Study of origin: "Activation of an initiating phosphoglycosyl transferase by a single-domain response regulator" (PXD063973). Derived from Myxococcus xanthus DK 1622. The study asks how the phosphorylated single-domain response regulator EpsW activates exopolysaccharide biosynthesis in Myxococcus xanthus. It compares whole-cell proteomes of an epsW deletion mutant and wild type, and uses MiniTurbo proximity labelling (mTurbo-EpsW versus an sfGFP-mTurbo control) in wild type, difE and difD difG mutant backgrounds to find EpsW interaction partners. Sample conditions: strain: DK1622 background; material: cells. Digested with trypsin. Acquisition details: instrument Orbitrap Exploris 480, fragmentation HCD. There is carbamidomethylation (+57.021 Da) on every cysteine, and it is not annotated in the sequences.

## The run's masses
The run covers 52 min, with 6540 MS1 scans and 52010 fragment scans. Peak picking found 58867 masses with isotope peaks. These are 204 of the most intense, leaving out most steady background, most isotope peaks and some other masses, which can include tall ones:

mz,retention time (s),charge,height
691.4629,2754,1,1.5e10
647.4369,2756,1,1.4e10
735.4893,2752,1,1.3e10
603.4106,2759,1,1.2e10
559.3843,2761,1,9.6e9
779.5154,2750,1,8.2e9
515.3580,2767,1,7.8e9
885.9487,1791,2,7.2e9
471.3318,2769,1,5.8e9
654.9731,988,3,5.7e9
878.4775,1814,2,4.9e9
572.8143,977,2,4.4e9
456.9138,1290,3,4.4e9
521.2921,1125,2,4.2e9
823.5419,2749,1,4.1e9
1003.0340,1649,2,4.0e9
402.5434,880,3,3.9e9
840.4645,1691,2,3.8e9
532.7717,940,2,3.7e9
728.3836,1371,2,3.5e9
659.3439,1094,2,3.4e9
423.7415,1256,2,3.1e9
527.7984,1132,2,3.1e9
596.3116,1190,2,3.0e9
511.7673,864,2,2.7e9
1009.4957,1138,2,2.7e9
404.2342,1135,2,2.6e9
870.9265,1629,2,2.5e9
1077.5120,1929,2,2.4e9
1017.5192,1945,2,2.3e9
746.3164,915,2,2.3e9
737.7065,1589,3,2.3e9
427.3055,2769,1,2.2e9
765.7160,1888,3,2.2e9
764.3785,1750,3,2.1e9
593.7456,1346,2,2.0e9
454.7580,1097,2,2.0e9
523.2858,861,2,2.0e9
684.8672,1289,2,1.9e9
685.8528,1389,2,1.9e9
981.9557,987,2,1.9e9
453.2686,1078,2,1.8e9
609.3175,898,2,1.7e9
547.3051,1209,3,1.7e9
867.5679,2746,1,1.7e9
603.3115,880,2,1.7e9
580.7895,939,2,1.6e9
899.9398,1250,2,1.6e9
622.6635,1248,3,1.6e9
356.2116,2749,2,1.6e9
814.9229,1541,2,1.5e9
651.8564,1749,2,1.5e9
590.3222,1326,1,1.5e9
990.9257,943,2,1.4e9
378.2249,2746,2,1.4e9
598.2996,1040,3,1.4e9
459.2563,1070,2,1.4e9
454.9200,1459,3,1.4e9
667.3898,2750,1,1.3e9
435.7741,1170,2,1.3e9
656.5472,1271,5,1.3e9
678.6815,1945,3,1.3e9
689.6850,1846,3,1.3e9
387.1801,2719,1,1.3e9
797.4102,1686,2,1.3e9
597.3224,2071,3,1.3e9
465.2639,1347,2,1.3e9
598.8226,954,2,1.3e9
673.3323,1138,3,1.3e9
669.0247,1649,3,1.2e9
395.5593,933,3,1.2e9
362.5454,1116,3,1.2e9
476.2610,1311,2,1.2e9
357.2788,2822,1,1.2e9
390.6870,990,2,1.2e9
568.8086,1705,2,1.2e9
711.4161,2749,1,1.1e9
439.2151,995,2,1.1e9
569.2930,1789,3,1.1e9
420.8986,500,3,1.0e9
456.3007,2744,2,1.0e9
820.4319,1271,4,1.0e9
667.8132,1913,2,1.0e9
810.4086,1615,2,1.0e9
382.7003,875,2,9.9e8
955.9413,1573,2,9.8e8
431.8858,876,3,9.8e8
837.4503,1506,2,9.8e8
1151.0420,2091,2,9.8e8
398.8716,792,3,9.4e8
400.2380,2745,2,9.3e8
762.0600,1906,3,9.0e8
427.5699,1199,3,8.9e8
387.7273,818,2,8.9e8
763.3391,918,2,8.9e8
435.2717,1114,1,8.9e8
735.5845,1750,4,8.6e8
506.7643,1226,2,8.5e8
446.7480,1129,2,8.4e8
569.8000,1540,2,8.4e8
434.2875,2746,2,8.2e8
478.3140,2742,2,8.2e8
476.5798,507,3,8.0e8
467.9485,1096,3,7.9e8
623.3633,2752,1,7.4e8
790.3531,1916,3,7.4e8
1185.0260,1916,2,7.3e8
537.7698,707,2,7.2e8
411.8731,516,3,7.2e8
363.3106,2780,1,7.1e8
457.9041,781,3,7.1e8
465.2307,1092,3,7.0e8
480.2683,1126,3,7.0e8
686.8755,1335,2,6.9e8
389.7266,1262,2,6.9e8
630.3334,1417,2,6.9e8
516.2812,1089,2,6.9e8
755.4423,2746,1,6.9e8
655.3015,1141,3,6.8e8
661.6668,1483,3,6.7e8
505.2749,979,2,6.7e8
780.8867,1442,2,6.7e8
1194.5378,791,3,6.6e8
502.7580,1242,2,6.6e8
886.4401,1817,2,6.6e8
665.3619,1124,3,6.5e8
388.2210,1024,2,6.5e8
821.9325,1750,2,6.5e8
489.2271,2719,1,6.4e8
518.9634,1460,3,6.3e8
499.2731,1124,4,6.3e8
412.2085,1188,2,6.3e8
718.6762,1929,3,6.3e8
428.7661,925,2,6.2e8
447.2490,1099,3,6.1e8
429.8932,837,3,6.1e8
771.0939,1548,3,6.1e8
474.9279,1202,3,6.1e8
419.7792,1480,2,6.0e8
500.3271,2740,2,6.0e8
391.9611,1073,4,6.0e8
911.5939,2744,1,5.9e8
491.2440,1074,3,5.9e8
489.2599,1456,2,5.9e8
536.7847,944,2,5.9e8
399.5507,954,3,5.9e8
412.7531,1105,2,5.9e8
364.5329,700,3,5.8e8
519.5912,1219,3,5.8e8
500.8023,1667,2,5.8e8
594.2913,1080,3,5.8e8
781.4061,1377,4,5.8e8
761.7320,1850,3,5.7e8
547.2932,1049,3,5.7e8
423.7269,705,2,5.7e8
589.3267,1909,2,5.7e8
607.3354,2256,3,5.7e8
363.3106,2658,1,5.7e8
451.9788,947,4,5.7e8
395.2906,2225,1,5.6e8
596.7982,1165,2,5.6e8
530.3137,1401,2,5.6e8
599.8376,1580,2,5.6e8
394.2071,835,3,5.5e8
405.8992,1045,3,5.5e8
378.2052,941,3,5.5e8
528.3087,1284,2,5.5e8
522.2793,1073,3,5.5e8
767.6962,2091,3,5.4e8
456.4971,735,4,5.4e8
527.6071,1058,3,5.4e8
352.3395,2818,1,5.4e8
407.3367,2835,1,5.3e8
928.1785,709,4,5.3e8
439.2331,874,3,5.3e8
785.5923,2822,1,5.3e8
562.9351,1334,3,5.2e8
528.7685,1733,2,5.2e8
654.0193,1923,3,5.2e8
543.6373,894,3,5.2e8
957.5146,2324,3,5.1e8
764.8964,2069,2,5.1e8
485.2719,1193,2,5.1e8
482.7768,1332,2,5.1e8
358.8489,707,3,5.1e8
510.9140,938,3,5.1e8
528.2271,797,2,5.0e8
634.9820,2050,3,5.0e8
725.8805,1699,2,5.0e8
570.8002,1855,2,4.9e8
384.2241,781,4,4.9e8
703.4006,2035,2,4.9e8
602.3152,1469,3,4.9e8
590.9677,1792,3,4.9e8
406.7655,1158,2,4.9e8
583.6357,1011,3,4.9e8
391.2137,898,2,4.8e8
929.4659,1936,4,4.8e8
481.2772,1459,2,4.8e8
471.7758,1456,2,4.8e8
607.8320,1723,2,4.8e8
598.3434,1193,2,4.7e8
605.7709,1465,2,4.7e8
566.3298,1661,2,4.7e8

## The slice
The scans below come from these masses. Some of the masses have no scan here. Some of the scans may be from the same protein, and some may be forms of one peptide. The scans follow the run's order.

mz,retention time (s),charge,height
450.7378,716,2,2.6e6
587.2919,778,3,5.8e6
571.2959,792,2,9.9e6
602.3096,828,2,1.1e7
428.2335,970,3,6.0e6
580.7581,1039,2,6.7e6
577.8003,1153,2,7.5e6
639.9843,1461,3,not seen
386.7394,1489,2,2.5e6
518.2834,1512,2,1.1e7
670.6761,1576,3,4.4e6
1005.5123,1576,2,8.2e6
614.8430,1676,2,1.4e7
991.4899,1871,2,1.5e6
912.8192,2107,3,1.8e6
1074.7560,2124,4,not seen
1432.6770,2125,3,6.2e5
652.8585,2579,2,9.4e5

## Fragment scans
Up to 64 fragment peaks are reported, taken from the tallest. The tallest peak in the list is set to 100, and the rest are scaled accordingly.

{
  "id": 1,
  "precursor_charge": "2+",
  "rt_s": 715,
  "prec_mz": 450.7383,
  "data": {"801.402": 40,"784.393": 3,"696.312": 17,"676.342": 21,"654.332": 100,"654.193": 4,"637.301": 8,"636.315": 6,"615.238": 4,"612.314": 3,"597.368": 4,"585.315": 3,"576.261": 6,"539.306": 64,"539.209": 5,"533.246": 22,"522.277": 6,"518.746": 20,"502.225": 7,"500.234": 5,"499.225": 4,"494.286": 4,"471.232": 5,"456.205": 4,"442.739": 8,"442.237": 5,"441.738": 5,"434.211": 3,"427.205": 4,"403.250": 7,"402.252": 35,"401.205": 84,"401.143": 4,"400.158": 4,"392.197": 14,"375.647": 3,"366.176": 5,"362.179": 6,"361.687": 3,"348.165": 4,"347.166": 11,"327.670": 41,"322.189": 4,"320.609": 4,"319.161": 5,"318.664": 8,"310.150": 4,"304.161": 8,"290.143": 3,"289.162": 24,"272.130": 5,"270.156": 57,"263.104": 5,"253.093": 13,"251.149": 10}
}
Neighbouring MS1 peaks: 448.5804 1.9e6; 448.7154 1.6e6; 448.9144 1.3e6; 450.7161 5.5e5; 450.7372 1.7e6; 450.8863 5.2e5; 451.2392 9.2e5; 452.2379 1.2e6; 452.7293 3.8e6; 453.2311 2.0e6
Peaks accounted for: 251.149 (int(HI)) | 253.093 (int(DH)) | 263.104 (int(FD)) | 270.156 (y4²⁺) | 289.162 (y2) | 318.664 (y5-H2O²⁺) | 327.670 (y5²⁺) | 366.176 (int(DHI)) | 392.197 (y6-H2O²⁺) | 401.205 (y6²⁺) | 441.738 (precursor-H2O²⁺) | 442.237 (precursor-H2O²⁺ 13C) | 522.277 (y4-NH3) | 539.306 (y4) | 612.314 (b5) | 636.315 (y5-H2O) | 637.301 (y5-NH3) | 654.332 (y5) | 801.402 (y6)
Peptide call: VFDHINR
Probability correct: 0.99
From: ATP-dependent helicase, DEAD/DEAH-box family (dedA, Q1D015)

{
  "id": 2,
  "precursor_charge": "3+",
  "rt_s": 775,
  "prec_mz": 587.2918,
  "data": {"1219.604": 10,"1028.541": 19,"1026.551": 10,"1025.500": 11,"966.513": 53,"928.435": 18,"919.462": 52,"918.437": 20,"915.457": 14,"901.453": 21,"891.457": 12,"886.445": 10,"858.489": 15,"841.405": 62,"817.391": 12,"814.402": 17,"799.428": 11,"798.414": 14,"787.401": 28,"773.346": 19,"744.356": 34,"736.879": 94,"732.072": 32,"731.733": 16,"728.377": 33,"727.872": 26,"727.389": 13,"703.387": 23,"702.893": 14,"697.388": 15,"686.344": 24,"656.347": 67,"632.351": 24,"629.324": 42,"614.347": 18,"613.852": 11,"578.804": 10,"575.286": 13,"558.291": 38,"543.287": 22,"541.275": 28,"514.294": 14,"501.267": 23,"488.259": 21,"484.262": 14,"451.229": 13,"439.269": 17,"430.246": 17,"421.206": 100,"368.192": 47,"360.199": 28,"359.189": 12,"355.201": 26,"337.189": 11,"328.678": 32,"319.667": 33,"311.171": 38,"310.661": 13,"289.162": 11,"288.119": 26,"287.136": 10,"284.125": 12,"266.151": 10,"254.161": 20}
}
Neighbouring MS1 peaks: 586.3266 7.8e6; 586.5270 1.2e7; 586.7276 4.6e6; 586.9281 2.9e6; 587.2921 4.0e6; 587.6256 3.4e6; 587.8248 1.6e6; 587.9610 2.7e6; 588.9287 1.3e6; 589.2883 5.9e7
Peaks accounted for: 254.161 (int(PR)) | 284.125 (int(PDA)) | 288.119 (b3) | 310.661 (b6-H2O²⁺) | 319.667 (b6²⁺) | 359.189 (b7-H2O²⁺) | 368.192 (b7²⁺) | 421.206 (y9²⁺) | 451.229 (b9-H2O²⁺) | 501.267 (y5) | 541.275 (b5) | 558.291 (y6) | 629.324 (y7) | 632.351 (int(PRPPPS)) | 727.872 (y15-H2O²⁺) | 728.377 (y15-H2O²⁺ 13C) | 736.879 (y15²⁺) | 744.356 (y8) | 787.401 (y16²⁺) | 814.402 (y17-NH3²⁺) | 841.405 (y9) | 901.453 (b9-H2O) | 919.462 (b9) | 928.435 (y10) | 1025.500 (y11) | 1219.604 (y13)
Peptide call: DATPRPPPSPDAGPGEAK
Probability correct: 0.99
From: ATP-dependent helicase, DEAD/DEAH-box family (dedA, Q1D015)

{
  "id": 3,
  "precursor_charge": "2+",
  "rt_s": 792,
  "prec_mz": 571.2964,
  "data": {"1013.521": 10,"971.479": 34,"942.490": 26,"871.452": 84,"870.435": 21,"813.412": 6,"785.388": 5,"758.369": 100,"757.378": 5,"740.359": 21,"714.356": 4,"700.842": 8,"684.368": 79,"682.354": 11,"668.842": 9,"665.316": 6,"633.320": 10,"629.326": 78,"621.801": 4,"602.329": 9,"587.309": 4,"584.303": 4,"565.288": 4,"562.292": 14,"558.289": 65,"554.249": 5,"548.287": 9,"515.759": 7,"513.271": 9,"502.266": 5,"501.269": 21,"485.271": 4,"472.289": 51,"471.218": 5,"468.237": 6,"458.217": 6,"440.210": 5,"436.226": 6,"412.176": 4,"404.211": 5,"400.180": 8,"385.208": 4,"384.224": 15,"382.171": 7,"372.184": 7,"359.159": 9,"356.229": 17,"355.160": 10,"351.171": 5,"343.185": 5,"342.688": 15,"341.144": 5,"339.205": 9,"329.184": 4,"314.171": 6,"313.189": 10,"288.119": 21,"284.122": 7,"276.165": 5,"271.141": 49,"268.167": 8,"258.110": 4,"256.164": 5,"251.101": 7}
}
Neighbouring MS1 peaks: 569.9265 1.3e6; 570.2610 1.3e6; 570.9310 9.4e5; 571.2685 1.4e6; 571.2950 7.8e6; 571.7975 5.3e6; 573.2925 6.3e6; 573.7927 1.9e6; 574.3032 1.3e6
Peaks accounted for: 256.164 (int(AAL)) | 258.110 (int(EAG)) | 271.141 (b4) | 284.122 (int(PGE)) | 314.171 (int(ALE)) | 329.184 (y3-H2O) | 341.144 (int(GPGE)) | 355.160 (int(EAGP)) | 356.229 (a5) | 384.224 (b5) | 385.208 (int(AALE)) | 404.211 (y4) | 436.226 (y9²⁺) | 485.271 (a6) | 501.269 (y5) | 513.271 (b6) | 558.289 (y6) | 562.292 (precursor-H2O²⁺) | 584.303 (b7) | 629.326 (y7) | 740.359 (y8-H2O) | 758.369 (y8) | 871.452 (y9) | 942.490 (y10) | 1013.521 (y11)
Peptide call: GAAALEAGPGEAK
Probability correct: 0.99
From: ATP-dependent helicase, DEAD/DEAH-box family (dedA, Q1D015)

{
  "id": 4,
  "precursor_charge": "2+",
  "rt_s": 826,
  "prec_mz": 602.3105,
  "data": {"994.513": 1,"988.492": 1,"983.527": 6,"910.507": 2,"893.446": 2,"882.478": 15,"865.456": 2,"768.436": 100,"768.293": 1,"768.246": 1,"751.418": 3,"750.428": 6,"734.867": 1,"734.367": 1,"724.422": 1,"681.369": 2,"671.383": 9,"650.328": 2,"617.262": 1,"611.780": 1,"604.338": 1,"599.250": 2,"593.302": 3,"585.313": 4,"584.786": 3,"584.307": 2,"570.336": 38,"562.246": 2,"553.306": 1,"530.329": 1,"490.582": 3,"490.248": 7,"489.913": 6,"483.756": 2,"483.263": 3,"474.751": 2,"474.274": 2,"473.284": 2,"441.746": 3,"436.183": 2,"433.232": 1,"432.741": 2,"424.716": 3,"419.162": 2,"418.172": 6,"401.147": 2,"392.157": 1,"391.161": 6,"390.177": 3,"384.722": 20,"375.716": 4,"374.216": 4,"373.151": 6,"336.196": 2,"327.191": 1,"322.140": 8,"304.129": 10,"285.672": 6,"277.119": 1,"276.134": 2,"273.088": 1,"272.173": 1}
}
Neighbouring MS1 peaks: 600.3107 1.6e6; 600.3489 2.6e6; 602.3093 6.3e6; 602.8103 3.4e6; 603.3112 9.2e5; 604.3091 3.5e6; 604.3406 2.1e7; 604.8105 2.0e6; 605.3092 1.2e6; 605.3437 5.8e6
Peaks accounted for: 285.672 (y5²⁺) | 304.129 (b3-H2O) | 322.140 (b3) | 327.191 (y6-H2O²⁺) | 336.196 (y6²⁺) | 374.216 (y3) | 375.716 (y7-H2O²⁺) | 384.722 (y7²⁺) | 418.172 (b4-H2O) | 432.741 (y8-H2O²⁺) | 433.232 (y8-NH3²⁺) | 436.183 (b4) | 441.746 (y8²⁺) | 473.284 (y4) | 483.263 (y9-H2O²⁺) | 483.756 (y9-NH3²⁺) | 553.306 (y5-NH3) | 570.336 (y5) | 593.302 (precursor-H2O²⁺) | 617.262 (b6-NH3) | 671.383 (y6) | 750.428 (y7-H2O) | 768.436 (y7) | 865.456 (y8-NH3) | 882.478 (y8) | 983.527 (y9)
Peptide call: GYTNPTPVQAR
Probability correct: 0.99
From: ATP-dependent helicase, DEAD/DEAH-box family (dedA, Q1D015)

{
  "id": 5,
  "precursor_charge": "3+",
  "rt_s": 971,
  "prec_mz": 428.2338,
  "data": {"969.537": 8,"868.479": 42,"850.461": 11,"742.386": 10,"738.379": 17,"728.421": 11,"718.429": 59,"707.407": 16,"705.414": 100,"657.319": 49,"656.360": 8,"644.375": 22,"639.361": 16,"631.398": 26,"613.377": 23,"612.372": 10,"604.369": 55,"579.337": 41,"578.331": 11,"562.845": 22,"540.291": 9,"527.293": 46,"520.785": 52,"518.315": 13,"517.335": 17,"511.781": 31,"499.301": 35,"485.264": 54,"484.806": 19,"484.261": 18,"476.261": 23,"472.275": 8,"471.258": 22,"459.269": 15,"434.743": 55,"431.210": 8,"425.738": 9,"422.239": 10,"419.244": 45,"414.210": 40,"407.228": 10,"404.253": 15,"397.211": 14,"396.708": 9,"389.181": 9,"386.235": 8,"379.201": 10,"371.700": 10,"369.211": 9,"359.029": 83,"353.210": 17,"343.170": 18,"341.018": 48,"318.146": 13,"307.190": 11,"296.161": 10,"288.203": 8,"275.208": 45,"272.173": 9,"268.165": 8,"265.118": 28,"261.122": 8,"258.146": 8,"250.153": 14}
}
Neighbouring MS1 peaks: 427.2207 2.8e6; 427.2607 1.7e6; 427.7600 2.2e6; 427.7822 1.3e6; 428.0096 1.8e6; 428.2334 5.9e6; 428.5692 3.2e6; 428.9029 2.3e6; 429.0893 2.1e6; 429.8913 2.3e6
Peaks accounted for: 275.208 (y2) | 296.161 (b3-H2O) | 353.210 (y6²⁺) | 397.211 (b4-H2O) | 404.253 (y3) | 425.738 (y7-H2O²⁺) | 434.743 (y7²⁺) | 476.261 (y8-H2O²⁺) | 485.264 (y8²⁺) | 511.781 (y9-H2O²⁺) | 517.335 (y4) | 520.785 (y9²⁺) | 604.369 (y5) | 705.414 (y6) | 850.461 (y7-H2O) | 868.479 (y7)
Peptide call: ELATYTSLEKK
Probability correct: 0.99
From: ATP-dependent helicase, DEAD/DEAH-box family (dedA, Q1D015)

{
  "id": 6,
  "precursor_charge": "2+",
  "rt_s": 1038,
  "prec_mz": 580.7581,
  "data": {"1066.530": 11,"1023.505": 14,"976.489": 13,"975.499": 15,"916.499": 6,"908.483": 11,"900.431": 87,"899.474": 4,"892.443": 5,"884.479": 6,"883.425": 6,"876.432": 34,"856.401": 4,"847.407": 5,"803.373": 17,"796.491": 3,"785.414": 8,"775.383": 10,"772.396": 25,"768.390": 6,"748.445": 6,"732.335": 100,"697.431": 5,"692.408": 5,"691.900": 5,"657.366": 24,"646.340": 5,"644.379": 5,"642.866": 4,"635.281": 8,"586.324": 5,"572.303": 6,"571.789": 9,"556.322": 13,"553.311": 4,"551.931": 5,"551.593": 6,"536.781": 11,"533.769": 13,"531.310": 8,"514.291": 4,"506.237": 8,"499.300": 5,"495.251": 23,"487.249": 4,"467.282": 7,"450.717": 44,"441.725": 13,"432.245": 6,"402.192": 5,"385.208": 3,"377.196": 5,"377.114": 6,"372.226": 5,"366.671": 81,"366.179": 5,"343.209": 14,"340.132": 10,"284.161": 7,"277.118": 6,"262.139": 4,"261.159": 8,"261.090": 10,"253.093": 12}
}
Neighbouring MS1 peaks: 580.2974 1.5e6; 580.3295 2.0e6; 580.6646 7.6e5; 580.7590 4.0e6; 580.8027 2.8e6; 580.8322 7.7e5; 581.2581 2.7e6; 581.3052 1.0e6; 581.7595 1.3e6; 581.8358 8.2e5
Peaks accounted for: 261.090 (b2) | 340.132 (b3-H2O) | 366.671 (y6²⁺) | 377.196 (y3) | 402.192 (y7²⁺) | 450.717 (y8²⁺) | 506.237 (y4) | 635.281 (y5) | 732.335 (y6) | 803.373 (y7) | 900.431 (y8)
Peptide call: EMPAPEEAMR
Probability correct: 0.99
From: ATP-dependent helicase, DEAD/DEAH-box family (dedA, Q1D015)
Looks chimeric with: SPVTEDVGLDK, charge 2, m/z 580.30; its peaks: 262.139 (y2) | 284.161 (b3) | 385.208 (b4) | 432.245 (y4) | 531.310 (y5) | 646.340 (y6) | 775.383 (y7) | 876.432 (y8) | 975.499 (y9)

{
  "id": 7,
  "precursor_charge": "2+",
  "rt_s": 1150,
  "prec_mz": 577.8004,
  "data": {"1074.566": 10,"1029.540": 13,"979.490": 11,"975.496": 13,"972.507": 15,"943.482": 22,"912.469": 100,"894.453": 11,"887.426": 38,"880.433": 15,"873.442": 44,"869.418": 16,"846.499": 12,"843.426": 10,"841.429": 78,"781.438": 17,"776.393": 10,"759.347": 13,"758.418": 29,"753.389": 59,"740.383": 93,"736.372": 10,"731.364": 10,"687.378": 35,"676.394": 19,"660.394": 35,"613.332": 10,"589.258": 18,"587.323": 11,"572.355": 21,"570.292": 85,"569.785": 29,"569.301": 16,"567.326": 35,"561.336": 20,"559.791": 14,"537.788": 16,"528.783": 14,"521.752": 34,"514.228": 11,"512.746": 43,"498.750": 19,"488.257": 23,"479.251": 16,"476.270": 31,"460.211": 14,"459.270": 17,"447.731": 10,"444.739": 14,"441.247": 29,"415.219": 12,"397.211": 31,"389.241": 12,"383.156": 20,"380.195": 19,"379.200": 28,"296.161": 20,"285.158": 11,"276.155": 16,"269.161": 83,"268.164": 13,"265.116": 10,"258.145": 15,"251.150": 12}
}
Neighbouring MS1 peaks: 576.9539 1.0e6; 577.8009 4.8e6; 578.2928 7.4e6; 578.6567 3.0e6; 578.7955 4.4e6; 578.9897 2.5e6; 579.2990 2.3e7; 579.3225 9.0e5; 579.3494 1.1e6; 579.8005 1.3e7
Relative to scan 5, the neutral mass is about 128.09 Da lighter. Moved by the same mass: that scan's y3 to 276.155 (y2 here), y4 to 389.241 (y3 here), y5 to 476.270 (y4 here), y7 to 740.383 (y6 here).
Peaks accounted for: 258.145 (y2-H2O) | 276.155 (y2) | 296.161 (b3-H2O) | 389.241 (y3) | 397.211 (b4-H2O) | 415.219 (b4) | 447.731 (y8-H2O²⁺) | 476.270 (y4) | 740.383 (y6) | 841.429 (y7) | 894.453 (y8-H2O) | 912.469 (y8)
Peptide call: ELATYTSLEK
Probability correct: 0.99
From: ATP-dependent helicase, DEAD/DEAH-box family (dedA, Q1D015)
Looks chimeric with: TAHRPLPDSVVTVDVK, charge 3, m/z 578.66; its peaks: 660.394 (y6) | 676.394 (b6) | 846.499 (y8) | 975.496 (b9) | 1074.566 (b10)

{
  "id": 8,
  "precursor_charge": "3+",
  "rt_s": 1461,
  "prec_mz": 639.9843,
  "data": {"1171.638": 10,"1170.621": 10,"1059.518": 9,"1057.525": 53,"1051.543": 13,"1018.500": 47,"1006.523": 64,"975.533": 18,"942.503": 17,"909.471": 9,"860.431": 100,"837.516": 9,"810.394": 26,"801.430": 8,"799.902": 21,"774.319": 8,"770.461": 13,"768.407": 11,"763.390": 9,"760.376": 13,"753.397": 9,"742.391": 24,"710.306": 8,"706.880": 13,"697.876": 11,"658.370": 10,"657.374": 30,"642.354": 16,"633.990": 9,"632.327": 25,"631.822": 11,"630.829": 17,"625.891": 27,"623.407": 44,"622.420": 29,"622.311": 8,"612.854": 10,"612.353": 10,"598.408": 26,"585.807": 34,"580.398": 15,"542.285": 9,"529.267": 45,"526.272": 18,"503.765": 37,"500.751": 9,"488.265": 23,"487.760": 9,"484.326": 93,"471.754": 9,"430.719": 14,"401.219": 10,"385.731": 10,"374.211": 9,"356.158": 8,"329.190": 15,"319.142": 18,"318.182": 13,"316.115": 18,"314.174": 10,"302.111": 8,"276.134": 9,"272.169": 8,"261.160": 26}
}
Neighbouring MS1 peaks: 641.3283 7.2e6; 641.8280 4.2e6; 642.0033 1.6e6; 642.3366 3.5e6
Peaks accounted for: 302.111 (b3-NH3) | 314.174 (int(AEL)) | 316.115 (int(DAE)) | 319.142 (b3) | 329.190 (y5²⁺) | 385.731 (y6²⁺) | 471.754 (y8²⁺) | 529.267 (y9²⁺) | 585.807 (y10²⁺) | 642.354 (y11²⁺) | 657.374 (y5) | 697.876 (y12-H2O²⁺) | 706.880 (y12²⁺) | 742.391 (y13²⁺) | 770.461 (y6) | 799.902 (y14²⁺) | 860.431 (b8) | 942.503 (y8) | 1057.525 (y9) | 1170.621 (y10)
Peptide call: NGFDAELLN[+0.9840]GDLPQKER picked at isotope +1
Probability correct: 0.25
From: ATP-dependent helicase, DEAD/DEAH-box family (dedA, Q1D015), if the peptide is right

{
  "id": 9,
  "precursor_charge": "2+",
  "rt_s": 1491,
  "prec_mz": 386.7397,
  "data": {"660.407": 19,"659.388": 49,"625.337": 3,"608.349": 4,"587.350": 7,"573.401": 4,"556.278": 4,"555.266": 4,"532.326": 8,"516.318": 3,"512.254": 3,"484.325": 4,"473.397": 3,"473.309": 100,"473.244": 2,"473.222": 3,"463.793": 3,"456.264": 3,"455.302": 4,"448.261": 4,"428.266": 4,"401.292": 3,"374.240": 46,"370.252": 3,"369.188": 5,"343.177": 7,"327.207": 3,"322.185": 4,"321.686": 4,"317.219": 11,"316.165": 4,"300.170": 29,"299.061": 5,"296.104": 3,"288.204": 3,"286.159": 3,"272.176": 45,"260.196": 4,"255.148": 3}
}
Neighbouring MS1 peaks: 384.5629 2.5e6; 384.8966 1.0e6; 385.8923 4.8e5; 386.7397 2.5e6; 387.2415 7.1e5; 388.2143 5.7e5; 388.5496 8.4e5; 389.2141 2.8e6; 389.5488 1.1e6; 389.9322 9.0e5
Peaks accounted for: 272.176 (a2) | 300.170 (b2) | 317.219 (y3) | 321.686 (y6-NH3²⁺) | 343.177 (int(WVG)) | 374.240 (y4) | 428.266 (a4) | 456.264 (b4) | 473.309 (y5) | 608.349 (b6-H2O) | 659.388 (y6)
Peptide call: LWVGLGK
Probability correct: 0.98
From: ATP-dependent helicase, DEAD/DEAH-box family (dedA, Q1D015)

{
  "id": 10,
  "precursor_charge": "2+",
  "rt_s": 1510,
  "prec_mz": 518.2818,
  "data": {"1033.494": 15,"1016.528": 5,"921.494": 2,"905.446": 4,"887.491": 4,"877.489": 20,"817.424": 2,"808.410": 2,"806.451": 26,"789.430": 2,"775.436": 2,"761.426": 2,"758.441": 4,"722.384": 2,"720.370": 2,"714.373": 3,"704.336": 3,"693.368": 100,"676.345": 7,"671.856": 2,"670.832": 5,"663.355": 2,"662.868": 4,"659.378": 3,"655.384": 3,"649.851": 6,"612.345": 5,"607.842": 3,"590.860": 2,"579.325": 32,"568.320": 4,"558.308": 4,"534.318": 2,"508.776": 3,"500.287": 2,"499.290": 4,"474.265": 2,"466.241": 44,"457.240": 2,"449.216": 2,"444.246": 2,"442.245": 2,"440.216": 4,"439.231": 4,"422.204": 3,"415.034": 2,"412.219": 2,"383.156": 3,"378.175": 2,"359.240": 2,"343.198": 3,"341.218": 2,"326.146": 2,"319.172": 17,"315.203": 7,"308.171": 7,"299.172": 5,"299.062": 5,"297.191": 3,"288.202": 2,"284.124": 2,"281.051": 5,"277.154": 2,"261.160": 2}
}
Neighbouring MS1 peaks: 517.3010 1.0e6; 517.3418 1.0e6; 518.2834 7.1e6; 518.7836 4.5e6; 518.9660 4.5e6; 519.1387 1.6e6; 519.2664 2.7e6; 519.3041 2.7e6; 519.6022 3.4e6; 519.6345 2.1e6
Peaks accounted for: 261.160 (int(LF)) | 299.172 (int(AIN)) | 315.203 (a4) | 319.172 (y3) | 341.218 (int(INL)) | 343.198 (b4) | 439.231 (b5-H2O) | 440.216 (b5-NH3) | 449.216 (y4-NH3) | 457.240 (b5) | 466.241 (y4) | 579.325 (y5) | 676.345 (y6-NH3) | 693.368 (y6) | 789.430 (y7-NH3) | 806.451 (y7) | 877.489 (y8)
Peptide call: GTAINLFSGR
Probability correct: 0.99
From: ATP-dependent helicase, DEAD/DEAH-box family (dedA, Q1D015)

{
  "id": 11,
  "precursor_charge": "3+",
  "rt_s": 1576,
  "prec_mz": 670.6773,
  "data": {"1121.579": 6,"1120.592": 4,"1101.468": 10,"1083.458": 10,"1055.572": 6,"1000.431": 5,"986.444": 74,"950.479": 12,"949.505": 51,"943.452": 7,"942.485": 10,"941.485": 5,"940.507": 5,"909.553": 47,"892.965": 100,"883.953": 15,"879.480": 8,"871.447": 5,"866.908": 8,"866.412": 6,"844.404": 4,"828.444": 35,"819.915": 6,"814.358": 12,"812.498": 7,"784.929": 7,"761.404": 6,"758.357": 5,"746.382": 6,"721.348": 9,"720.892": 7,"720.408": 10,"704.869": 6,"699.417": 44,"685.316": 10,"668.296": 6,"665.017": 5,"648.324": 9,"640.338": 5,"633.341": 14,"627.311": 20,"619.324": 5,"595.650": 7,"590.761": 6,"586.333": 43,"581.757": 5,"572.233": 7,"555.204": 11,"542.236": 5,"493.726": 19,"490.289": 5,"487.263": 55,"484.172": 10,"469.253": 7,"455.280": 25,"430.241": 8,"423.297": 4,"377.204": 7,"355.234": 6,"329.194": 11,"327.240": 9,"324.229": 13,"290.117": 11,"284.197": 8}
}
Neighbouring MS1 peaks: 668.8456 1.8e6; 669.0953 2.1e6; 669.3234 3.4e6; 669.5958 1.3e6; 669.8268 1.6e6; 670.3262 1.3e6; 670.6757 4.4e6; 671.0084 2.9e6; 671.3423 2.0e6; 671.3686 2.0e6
Peaks accounted for: 324.229 (int(PII)) | 329.194 (y3) | 423.297 (int(PIIV)) | 430.241 (y4) | 455.280 (y9²⁺) | 469.253 (y5-H2O) | 484.172 (b4-NH3) | 487.263 (y5) | 555.204 (b5-NH3) | 572.233 (b5) | 586.333 (y6) | 668.296 (b6-NH3) | 685.316 (b6) | 699.417 (y7) | 812.498 (y8) | 814.358 (b7) | 909.553 (y9) | 941.485 (y18²⁺) | 1000.431 (b9) | 1083.458 (b10-H2O) | 1101.468 (b10)
Peptide call: QQEDALEEGTPIIVGTPGR
Probability correct: 0.99
From: ATP-dependent helicase, DEAD/DEAH-box family (dedA, Q1D015)

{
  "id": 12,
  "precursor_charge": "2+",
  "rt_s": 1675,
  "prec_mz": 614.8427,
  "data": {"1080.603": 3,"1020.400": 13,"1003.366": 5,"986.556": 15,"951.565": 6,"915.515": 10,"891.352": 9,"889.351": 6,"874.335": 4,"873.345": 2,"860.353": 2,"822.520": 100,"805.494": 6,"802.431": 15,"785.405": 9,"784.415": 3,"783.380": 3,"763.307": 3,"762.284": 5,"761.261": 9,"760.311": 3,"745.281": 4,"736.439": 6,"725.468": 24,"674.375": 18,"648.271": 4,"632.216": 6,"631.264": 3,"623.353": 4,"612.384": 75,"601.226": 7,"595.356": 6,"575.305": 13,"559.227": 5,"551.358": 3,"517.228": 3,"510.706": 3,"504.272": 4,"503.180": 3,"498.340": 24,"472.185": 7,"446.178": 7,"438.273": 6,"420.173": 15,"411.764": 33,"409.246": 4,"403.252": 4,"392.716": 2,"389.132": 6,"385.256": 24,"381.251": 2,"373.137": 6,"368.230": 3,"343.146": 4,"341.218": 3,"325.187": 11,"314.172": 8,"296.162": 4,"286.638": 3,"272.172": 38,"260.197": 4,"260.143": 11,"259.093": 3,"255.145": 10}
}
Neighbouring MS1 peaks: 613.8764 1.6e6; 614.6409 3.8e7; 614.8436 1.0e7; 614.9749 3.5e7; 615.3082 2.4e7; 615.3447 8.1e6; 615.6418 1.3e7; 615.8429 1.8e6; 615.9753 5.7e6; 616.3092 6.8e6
Peaks accounted for: 260.197 (y2) | 296.162 (b3-H2O) | 314.172 (b3) | 392.716 (y7-H2O²⁺) | 409.246 (b4-H2O) | 504.272 (y4) | 575.305 (y5) | 674.375 (y6) | 784.415 (y7-H2O) | 785.405 (y7-NH3) | 802.431 (y7) | 915.515 (y8) | 986.556 (y9)
Peptide call: ELALQVADELK
Probability correct: 0.99
From: ATP-dependent helicase, DEAD/DEAH-box family (dedA, Q1D015)
Looks chimeric with: MKCPMNEEPLNLIPR, charge 3, m/z 614.64; its peaks: 260.143 (b2) | 272.172 (y2) | 385.256 (y3) | 420.173 (b3) | 498.340 (y4) | 517.228 (b4) | 612.384 (y5) | 648.271 (b5) | 725.468 (y6) | 822.520 (y7) | 891.352 (b7) | 951.565 (y8) | 1020.400 (b8) | 1080.603 (y9)

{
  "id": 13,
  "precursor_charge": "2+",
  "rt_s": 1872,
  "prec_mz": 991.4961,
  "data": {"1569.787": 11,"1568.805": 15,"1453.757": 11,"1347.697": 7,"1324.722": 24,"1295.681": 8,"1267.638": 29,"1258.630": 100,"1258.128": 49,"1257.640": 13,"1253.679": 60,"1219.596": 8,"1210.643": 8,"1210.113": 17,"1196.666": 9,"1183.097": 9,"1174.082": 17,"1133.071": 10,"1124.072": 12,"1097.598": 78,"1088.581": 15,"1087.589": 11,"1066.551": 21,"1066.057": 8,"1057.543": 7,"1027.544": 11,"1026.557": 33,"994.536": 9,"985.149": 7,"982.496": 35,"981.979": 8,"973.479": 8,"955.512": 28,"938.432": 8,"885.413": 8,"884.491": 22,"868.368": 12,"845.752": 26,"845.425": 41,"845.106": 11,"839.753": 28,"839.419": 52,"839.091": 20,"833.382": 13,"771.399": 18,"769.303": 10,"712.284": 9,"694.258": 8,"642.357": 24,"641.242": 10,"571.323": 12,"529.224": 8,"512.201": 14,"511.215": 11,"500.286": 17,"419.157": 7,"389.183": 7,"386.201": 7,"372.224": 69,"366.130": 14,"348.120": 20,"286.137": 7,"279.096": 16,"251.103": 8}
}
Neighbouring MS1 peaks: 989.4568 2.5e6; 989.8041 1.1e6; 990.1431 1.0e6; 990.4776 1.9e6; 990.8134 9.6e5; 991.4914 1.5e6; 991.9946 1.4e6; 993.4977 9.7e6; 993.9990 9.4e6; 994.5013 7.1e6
Peaks accounted for: 286.137 (int(DGL)) | 372.224 (y4) | 500.286 (y6) | 511.215 (b5-H2O) | 512.201 (b5-NH3) | 529.224 (b5) | 571.323 (y7) | 641.242 (b6-NH3) | 642.357 (y8) | 712.284 (b7-NH3) | 769.303 (b8-NH3) | 771.399 (y9) | 868.368 (b9-NH3) | 884.491 (y10) | 938.432 (b10-H2O) | 955.512 (y11) | 982.496 (precursor-H2O²⁺) | 1026.557 (y12) | 1097.598 (y13) | 1196.666 (y14) | 1253.679 (y15) | 1324.722 (y16) | 1453.757 (y17) | 1568.805 (y18)
Peptide call: QDGLDEAGVAAALEAAGAPAGK
Probability correct: 0.99
From: ATP-dependent helicase, DEAD/DEAH-box family (dedA, Q1D015)

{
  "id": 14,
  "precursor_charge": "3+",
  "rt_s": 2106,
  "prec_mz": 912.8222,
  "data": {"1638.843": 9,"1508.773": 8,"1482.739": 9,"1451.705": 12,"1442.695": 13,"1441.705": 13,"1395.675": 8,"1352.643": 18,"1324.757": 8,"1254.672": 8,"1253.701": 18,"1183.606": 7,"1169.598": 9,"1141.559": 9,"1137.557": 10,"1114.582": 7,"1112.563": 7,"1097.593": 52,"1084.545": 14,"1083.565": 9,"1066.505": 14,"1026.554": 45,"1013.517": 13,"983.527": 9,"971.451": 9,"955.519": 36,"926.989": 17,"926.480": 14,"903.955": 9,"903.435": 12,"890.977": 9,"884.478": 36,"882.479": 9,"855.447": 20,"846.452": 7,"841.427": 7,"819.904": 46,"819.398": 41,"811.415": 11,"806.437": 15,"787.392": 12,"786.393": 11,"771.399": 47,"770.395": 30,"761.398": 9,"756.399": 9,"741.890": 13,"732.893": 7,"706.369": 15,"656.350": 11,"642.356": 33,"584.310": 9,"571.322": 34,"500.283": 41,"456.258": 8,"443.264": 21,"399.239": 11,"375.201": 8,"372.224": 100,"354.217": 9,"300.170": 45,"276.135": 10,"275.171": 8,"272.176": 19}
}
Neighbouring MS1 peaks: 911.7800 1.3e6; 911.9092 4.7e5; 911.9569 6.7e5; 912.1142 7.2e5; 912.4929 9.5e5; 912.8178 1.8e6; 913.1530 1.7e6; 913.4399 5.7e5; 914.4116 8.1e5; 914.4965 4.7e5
Peaks accounted for: 272.176 (a2) | 275.171 (y3) | 300.170 (b2) | 372.224 (y4) | 399.239 (b3) | 443.264 (y5) | 456.258 (b4) | 500.283 (y6) | 571.322 (y7) | 642.356 (y8) | 706.369 (b13²⁺) | 741.890 (b14²⁺) | 761.398 (b15-H2O²⁺) | 770.395 (b15²⁺) | 771.399 (y9) | 811.415 (b16-NH3²⁺) | 841.427 (y19²⁺) | 846.452 (b17-H2O²⁺) | 855.447 (b17²⁺) | 884.478 (y10) | 890.977 (b18²⁺) | 926.480 (b19²⁺) | 926.989 (b19²⁺ 13C) | 955.519 (y11) | 1026.554 (y12) | 1097.593 (y13) | 1253.701 (y15) | 1482.739 (b14) | 1638.843 (b16)
Peptide call: LWVGLGKQDGLDEAGVAAALEAAGAPAGK picked at isotope +1
Probability correct: 0.99
From: ATP-dependent helicase, DEAD/DEAH-box family (dedA, Q1D015)

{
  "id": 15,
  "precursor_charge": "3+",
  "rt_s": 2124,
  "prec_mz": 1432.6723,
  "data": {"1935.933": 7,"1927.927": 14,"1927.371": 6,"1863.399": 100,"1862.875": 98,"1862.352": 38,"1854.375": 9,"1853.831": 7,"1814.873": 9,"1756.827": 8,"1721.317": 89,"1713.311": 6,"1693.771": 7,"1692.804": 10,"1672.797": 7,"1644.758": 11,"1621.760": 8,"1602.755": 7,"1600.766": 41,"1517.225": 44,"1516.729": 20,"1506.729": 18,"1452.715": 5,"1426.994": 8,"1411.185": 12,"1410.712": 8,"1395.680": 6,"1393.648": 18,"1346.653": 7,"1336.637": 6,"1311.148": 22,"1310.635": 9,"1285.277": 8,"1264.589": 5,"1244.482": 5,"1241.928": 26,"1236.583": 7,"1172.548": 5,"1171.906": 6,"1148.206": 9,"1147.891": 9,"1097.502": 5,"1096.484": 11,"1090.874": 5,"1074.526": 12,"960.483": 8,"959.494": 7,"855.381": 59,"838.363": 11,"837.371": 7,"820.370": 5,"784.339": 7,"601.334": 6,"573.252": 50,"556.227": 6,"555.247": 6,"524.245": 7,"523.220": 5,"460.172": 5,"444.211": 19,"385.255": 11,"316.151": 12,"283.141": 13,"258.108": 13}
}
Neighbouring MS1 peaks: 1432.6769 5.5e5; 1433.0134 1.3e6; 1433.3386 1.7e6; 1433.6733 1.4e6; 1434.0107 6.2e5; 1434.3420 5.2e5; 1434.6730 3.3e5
Peaks accounted for: 258.108 (int(QE)) | 283.141 (int(PNA)) | 316.151 (b3) | 385.255 (y3) | 444.211 (b4) | 524.245 (int(PNAPGS)) | 555.247 (b5-H2O) | 556.227 (b5-NH3) | 573.252 (b5) | 601.334 (y5) | 784.339 (b7) | 837.371 (b8-H2O) | 838.363 (b8-NH3) | 855.381 (b8) | 959.494 (y8) | 1074.526 (y9) | 1096.484 (b11) | 1172.548 (y10-NH3) | 1236.583 (a13) | 1264.589 (b13) | 1310.635 (y23²⁺) | 1336.637 (y11) | 1393.648 (y12) | 1426.994 (precursor-NH3³⁺) | 1506.729 (y13) | 1516.729 (y27²⁺) | 1517.225 (y27²⁺ 13C) | 1600.766 (y29²⁺) | 1602.755 (b31-H2O²⁺) | 1621.760 (y14) | 1672.797 (y31²⁺) | 1692.804 (y15) | 1721.317 (y32²⁺) | 1756.827 (y33²⁺) | 1862.352 (y35²⁺)
Peptide call: SDIQEPNAPGSPAPDEAPTRPAEYIADIGFDDMNLSEPIR
Probability correct: 0.45
Could also be: SDIQEPNAPGSPAPDEAPTRPAEYIADIGFDDMNLSEPLR (prob. 0.45)
Mass alone cannot separate the I and L versions.
From: ATP-dependent helicase, DEAD/DEAH-box family (dedA, Q1D015)

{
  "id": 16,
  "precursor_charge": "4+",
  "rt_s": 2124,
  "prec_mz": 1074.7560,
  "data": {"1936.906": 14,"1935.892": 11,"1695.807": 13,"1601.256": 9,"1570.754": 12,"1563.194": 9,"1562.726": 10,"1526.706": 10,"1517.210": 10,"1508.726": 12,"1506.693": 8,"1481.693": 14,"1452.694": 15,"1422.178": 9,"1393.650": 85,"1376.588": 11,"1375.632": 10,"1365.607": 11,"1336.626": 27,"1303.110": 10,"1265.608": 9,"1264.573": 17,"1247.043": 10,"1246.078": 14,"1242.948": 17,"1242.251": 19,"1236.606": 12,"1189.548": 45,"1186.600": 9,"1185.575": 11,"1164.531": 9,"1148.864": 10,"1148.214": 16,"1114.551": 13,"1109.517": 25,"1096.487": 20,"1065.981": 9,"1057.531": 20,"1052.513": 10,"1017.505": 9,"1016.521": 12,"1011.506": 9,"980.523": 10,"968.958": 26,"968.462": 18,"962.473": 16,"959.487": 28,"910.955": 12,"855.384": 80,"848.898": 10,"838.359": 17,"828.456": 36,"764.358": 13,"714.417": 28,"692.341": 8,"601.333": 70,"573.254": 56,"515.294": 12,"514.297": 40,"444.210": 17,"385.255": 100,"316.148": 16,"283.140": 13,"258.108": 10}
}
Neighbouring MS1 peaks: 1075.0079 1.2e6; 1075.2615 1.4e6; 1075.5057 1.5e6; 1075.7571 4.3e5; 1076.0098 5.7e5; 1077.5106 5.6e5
Peaks accounted for: 258.108 (int(QE)) | 283.140 (int(PNA)) | 316.148 (b3) | 385.255 (y3) | 444.210 (b4) | 514.297 (y4) | 573.254 (b5) | 601.333 (y5) | 714.417 (y6) | 828.456 (y7) | 838.359 (b8-NH3) | 855.384 (b8) | 959.487 (y8) | 1096.487 (b11) | 1164.531 (b23²⁺) | 1189.548 (y10) | 1246.078 (b24²⁺) | 1264.573 (b13) | 1336.626 (y11) | 1375.632 (y12-H2O) | 1376.588 (y12-NH3) | 1393.650 (y12)
Peptide call: SDIQEPNAPGSPAPDEAPTRPAEYIADIGFDDMNLSEPIR
Probability correct: 0.45
Could also be: SDIQEPNAPGSPAPDEAPTRPAEYIADIGFDDMNLSEPLR (prob. 0.45)
Mass alone cannot separate the I and L versions.
From: ATP-dependent helicase, DEAD/DEAH-box family (dedA, Q1D015)

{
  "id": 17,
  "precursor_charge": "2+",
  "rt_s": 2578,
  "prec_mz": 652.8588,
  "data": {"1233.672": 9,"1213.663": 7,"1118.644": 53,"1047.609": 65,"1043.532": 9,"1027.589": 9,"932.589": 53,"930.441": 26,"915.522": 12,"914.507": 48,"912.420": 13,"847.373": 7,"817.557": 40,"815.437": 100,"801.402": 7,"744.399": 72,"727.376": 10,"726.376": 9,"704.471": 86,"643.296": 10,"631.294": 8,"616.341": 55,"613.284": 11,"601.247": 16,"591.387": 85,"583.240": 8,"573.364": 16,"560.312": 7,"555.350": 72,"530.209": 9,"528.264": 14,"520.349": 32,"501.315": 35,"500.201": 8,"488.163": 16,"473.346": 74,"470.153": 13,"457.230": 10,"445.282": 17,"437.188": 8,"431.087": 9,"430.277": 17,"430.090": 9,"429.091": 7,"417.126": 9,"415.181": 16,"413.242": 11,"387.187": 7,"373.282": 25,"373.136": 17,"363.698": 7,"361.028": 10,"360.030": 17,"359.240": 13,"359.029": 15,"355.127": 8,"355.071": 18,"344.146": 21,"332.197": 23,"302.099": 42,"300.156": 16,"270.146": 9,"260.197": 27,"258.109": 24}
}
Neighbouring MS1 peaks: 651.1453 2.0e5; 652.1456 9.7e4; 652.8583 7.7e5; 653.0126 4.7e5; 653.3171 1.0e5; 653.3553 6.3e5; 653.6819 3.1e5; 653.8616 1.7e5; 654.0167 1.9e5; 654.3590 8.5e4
Peaks accounted for: 258.109 (b3) | 260.197 (y2) | 302.099 (int(DAD)) | 332.197 (int(IAF)) | 344.146 (int(DDL)) | 355.127 (b4-H2O) | 373.136 (b4) | 373.282 (y3) | 413.242 (int(DLIA)) | 415.181 (int(ADDL)) | 417.126 (int(DADD)) | 445.282 (int(LIAF)) | 457.230 (int(DDLI)) | 470.153 (b5-H2O) | 488.163 (b5) | 520.349 (y4) | 583.240 (b6-H2O) | 591.387 (y5) | 601.247 (b6) | 704.471 (y6) | 817.557 (y7) | 932.589 (y8) | 1047.609 (y9) | 1118.644 (y10) | 1233.672 (y11)
Peptide call: ADADDLIAFLLK
Probability correct: 0.99
From: ATP-dependent helicase, DEAD/DEAH-box family (dedA, Q1D015)

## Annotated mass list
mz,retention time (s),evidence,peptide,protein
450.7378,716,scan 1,VFDHINR,dedA
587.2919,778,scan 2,DATPRPPPSPDAGPGEAK,dedA
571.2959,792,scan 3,GAAALEAGPGEAK,dedA
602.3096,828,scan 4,GYTNPTPVQAR,dedA
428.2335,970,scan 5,ELATYTSLEKK,dedA
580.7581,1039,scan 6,EMPAPEEAMR,dedA
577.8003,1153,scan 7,ELATYTSLEK,dedA
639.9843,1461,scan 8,NGFDAELLN[+0.9840]GDLPQKER picked at isotope +1 (only a guess),"dedA, if the peptide is right"
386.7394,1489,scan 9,LWVGLGK,dedA
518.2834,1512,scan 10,GTAINLFSGR,dedA
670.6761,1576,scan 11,QQEDALEEGTPIIVGTPGR,dedA
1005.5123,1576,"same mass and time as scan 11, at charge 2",QQEDALEEGTPIIVGTPGR,dedA
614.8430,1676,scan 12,ELALQVADELK,dedA
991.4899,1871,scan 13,QDGLDEAGVAAALEAAGAPAGK,dedA
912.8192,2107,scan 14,LWVGLGKQDGLDEAGVAAALEAAGAPAGK picked at isotope +1,dedA
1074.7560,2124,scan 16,SDIQEPNAPGSPAPDEAPTRPAEYIADIGFDDMNLSEPIR (I or L uncertain),dedA
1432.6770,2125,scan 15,SDIQEPNAPGSPAPDEAPTRPAEYIADIGFDDMNLSEPIR (I or L uncertain),dedA
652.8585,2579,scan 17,ADADDLIAFLLK,dedA

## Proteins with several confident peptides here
- Scans 1, 2, 3, 4, 5, 6, 7, 9, 10, 11, 12, 13, 14, 15, 16 and 17: 15 peptides of ATP-dependent helicase, DEAD/DEAH-box family (dedA, Q1D015). These scans cover residues 2-41, 48-58, 108-118, 139-164, 366-386, 395-404, 437-448, 535-547, 624-641 and 736-764 of its 808 residues. Scan 8 may belong here too.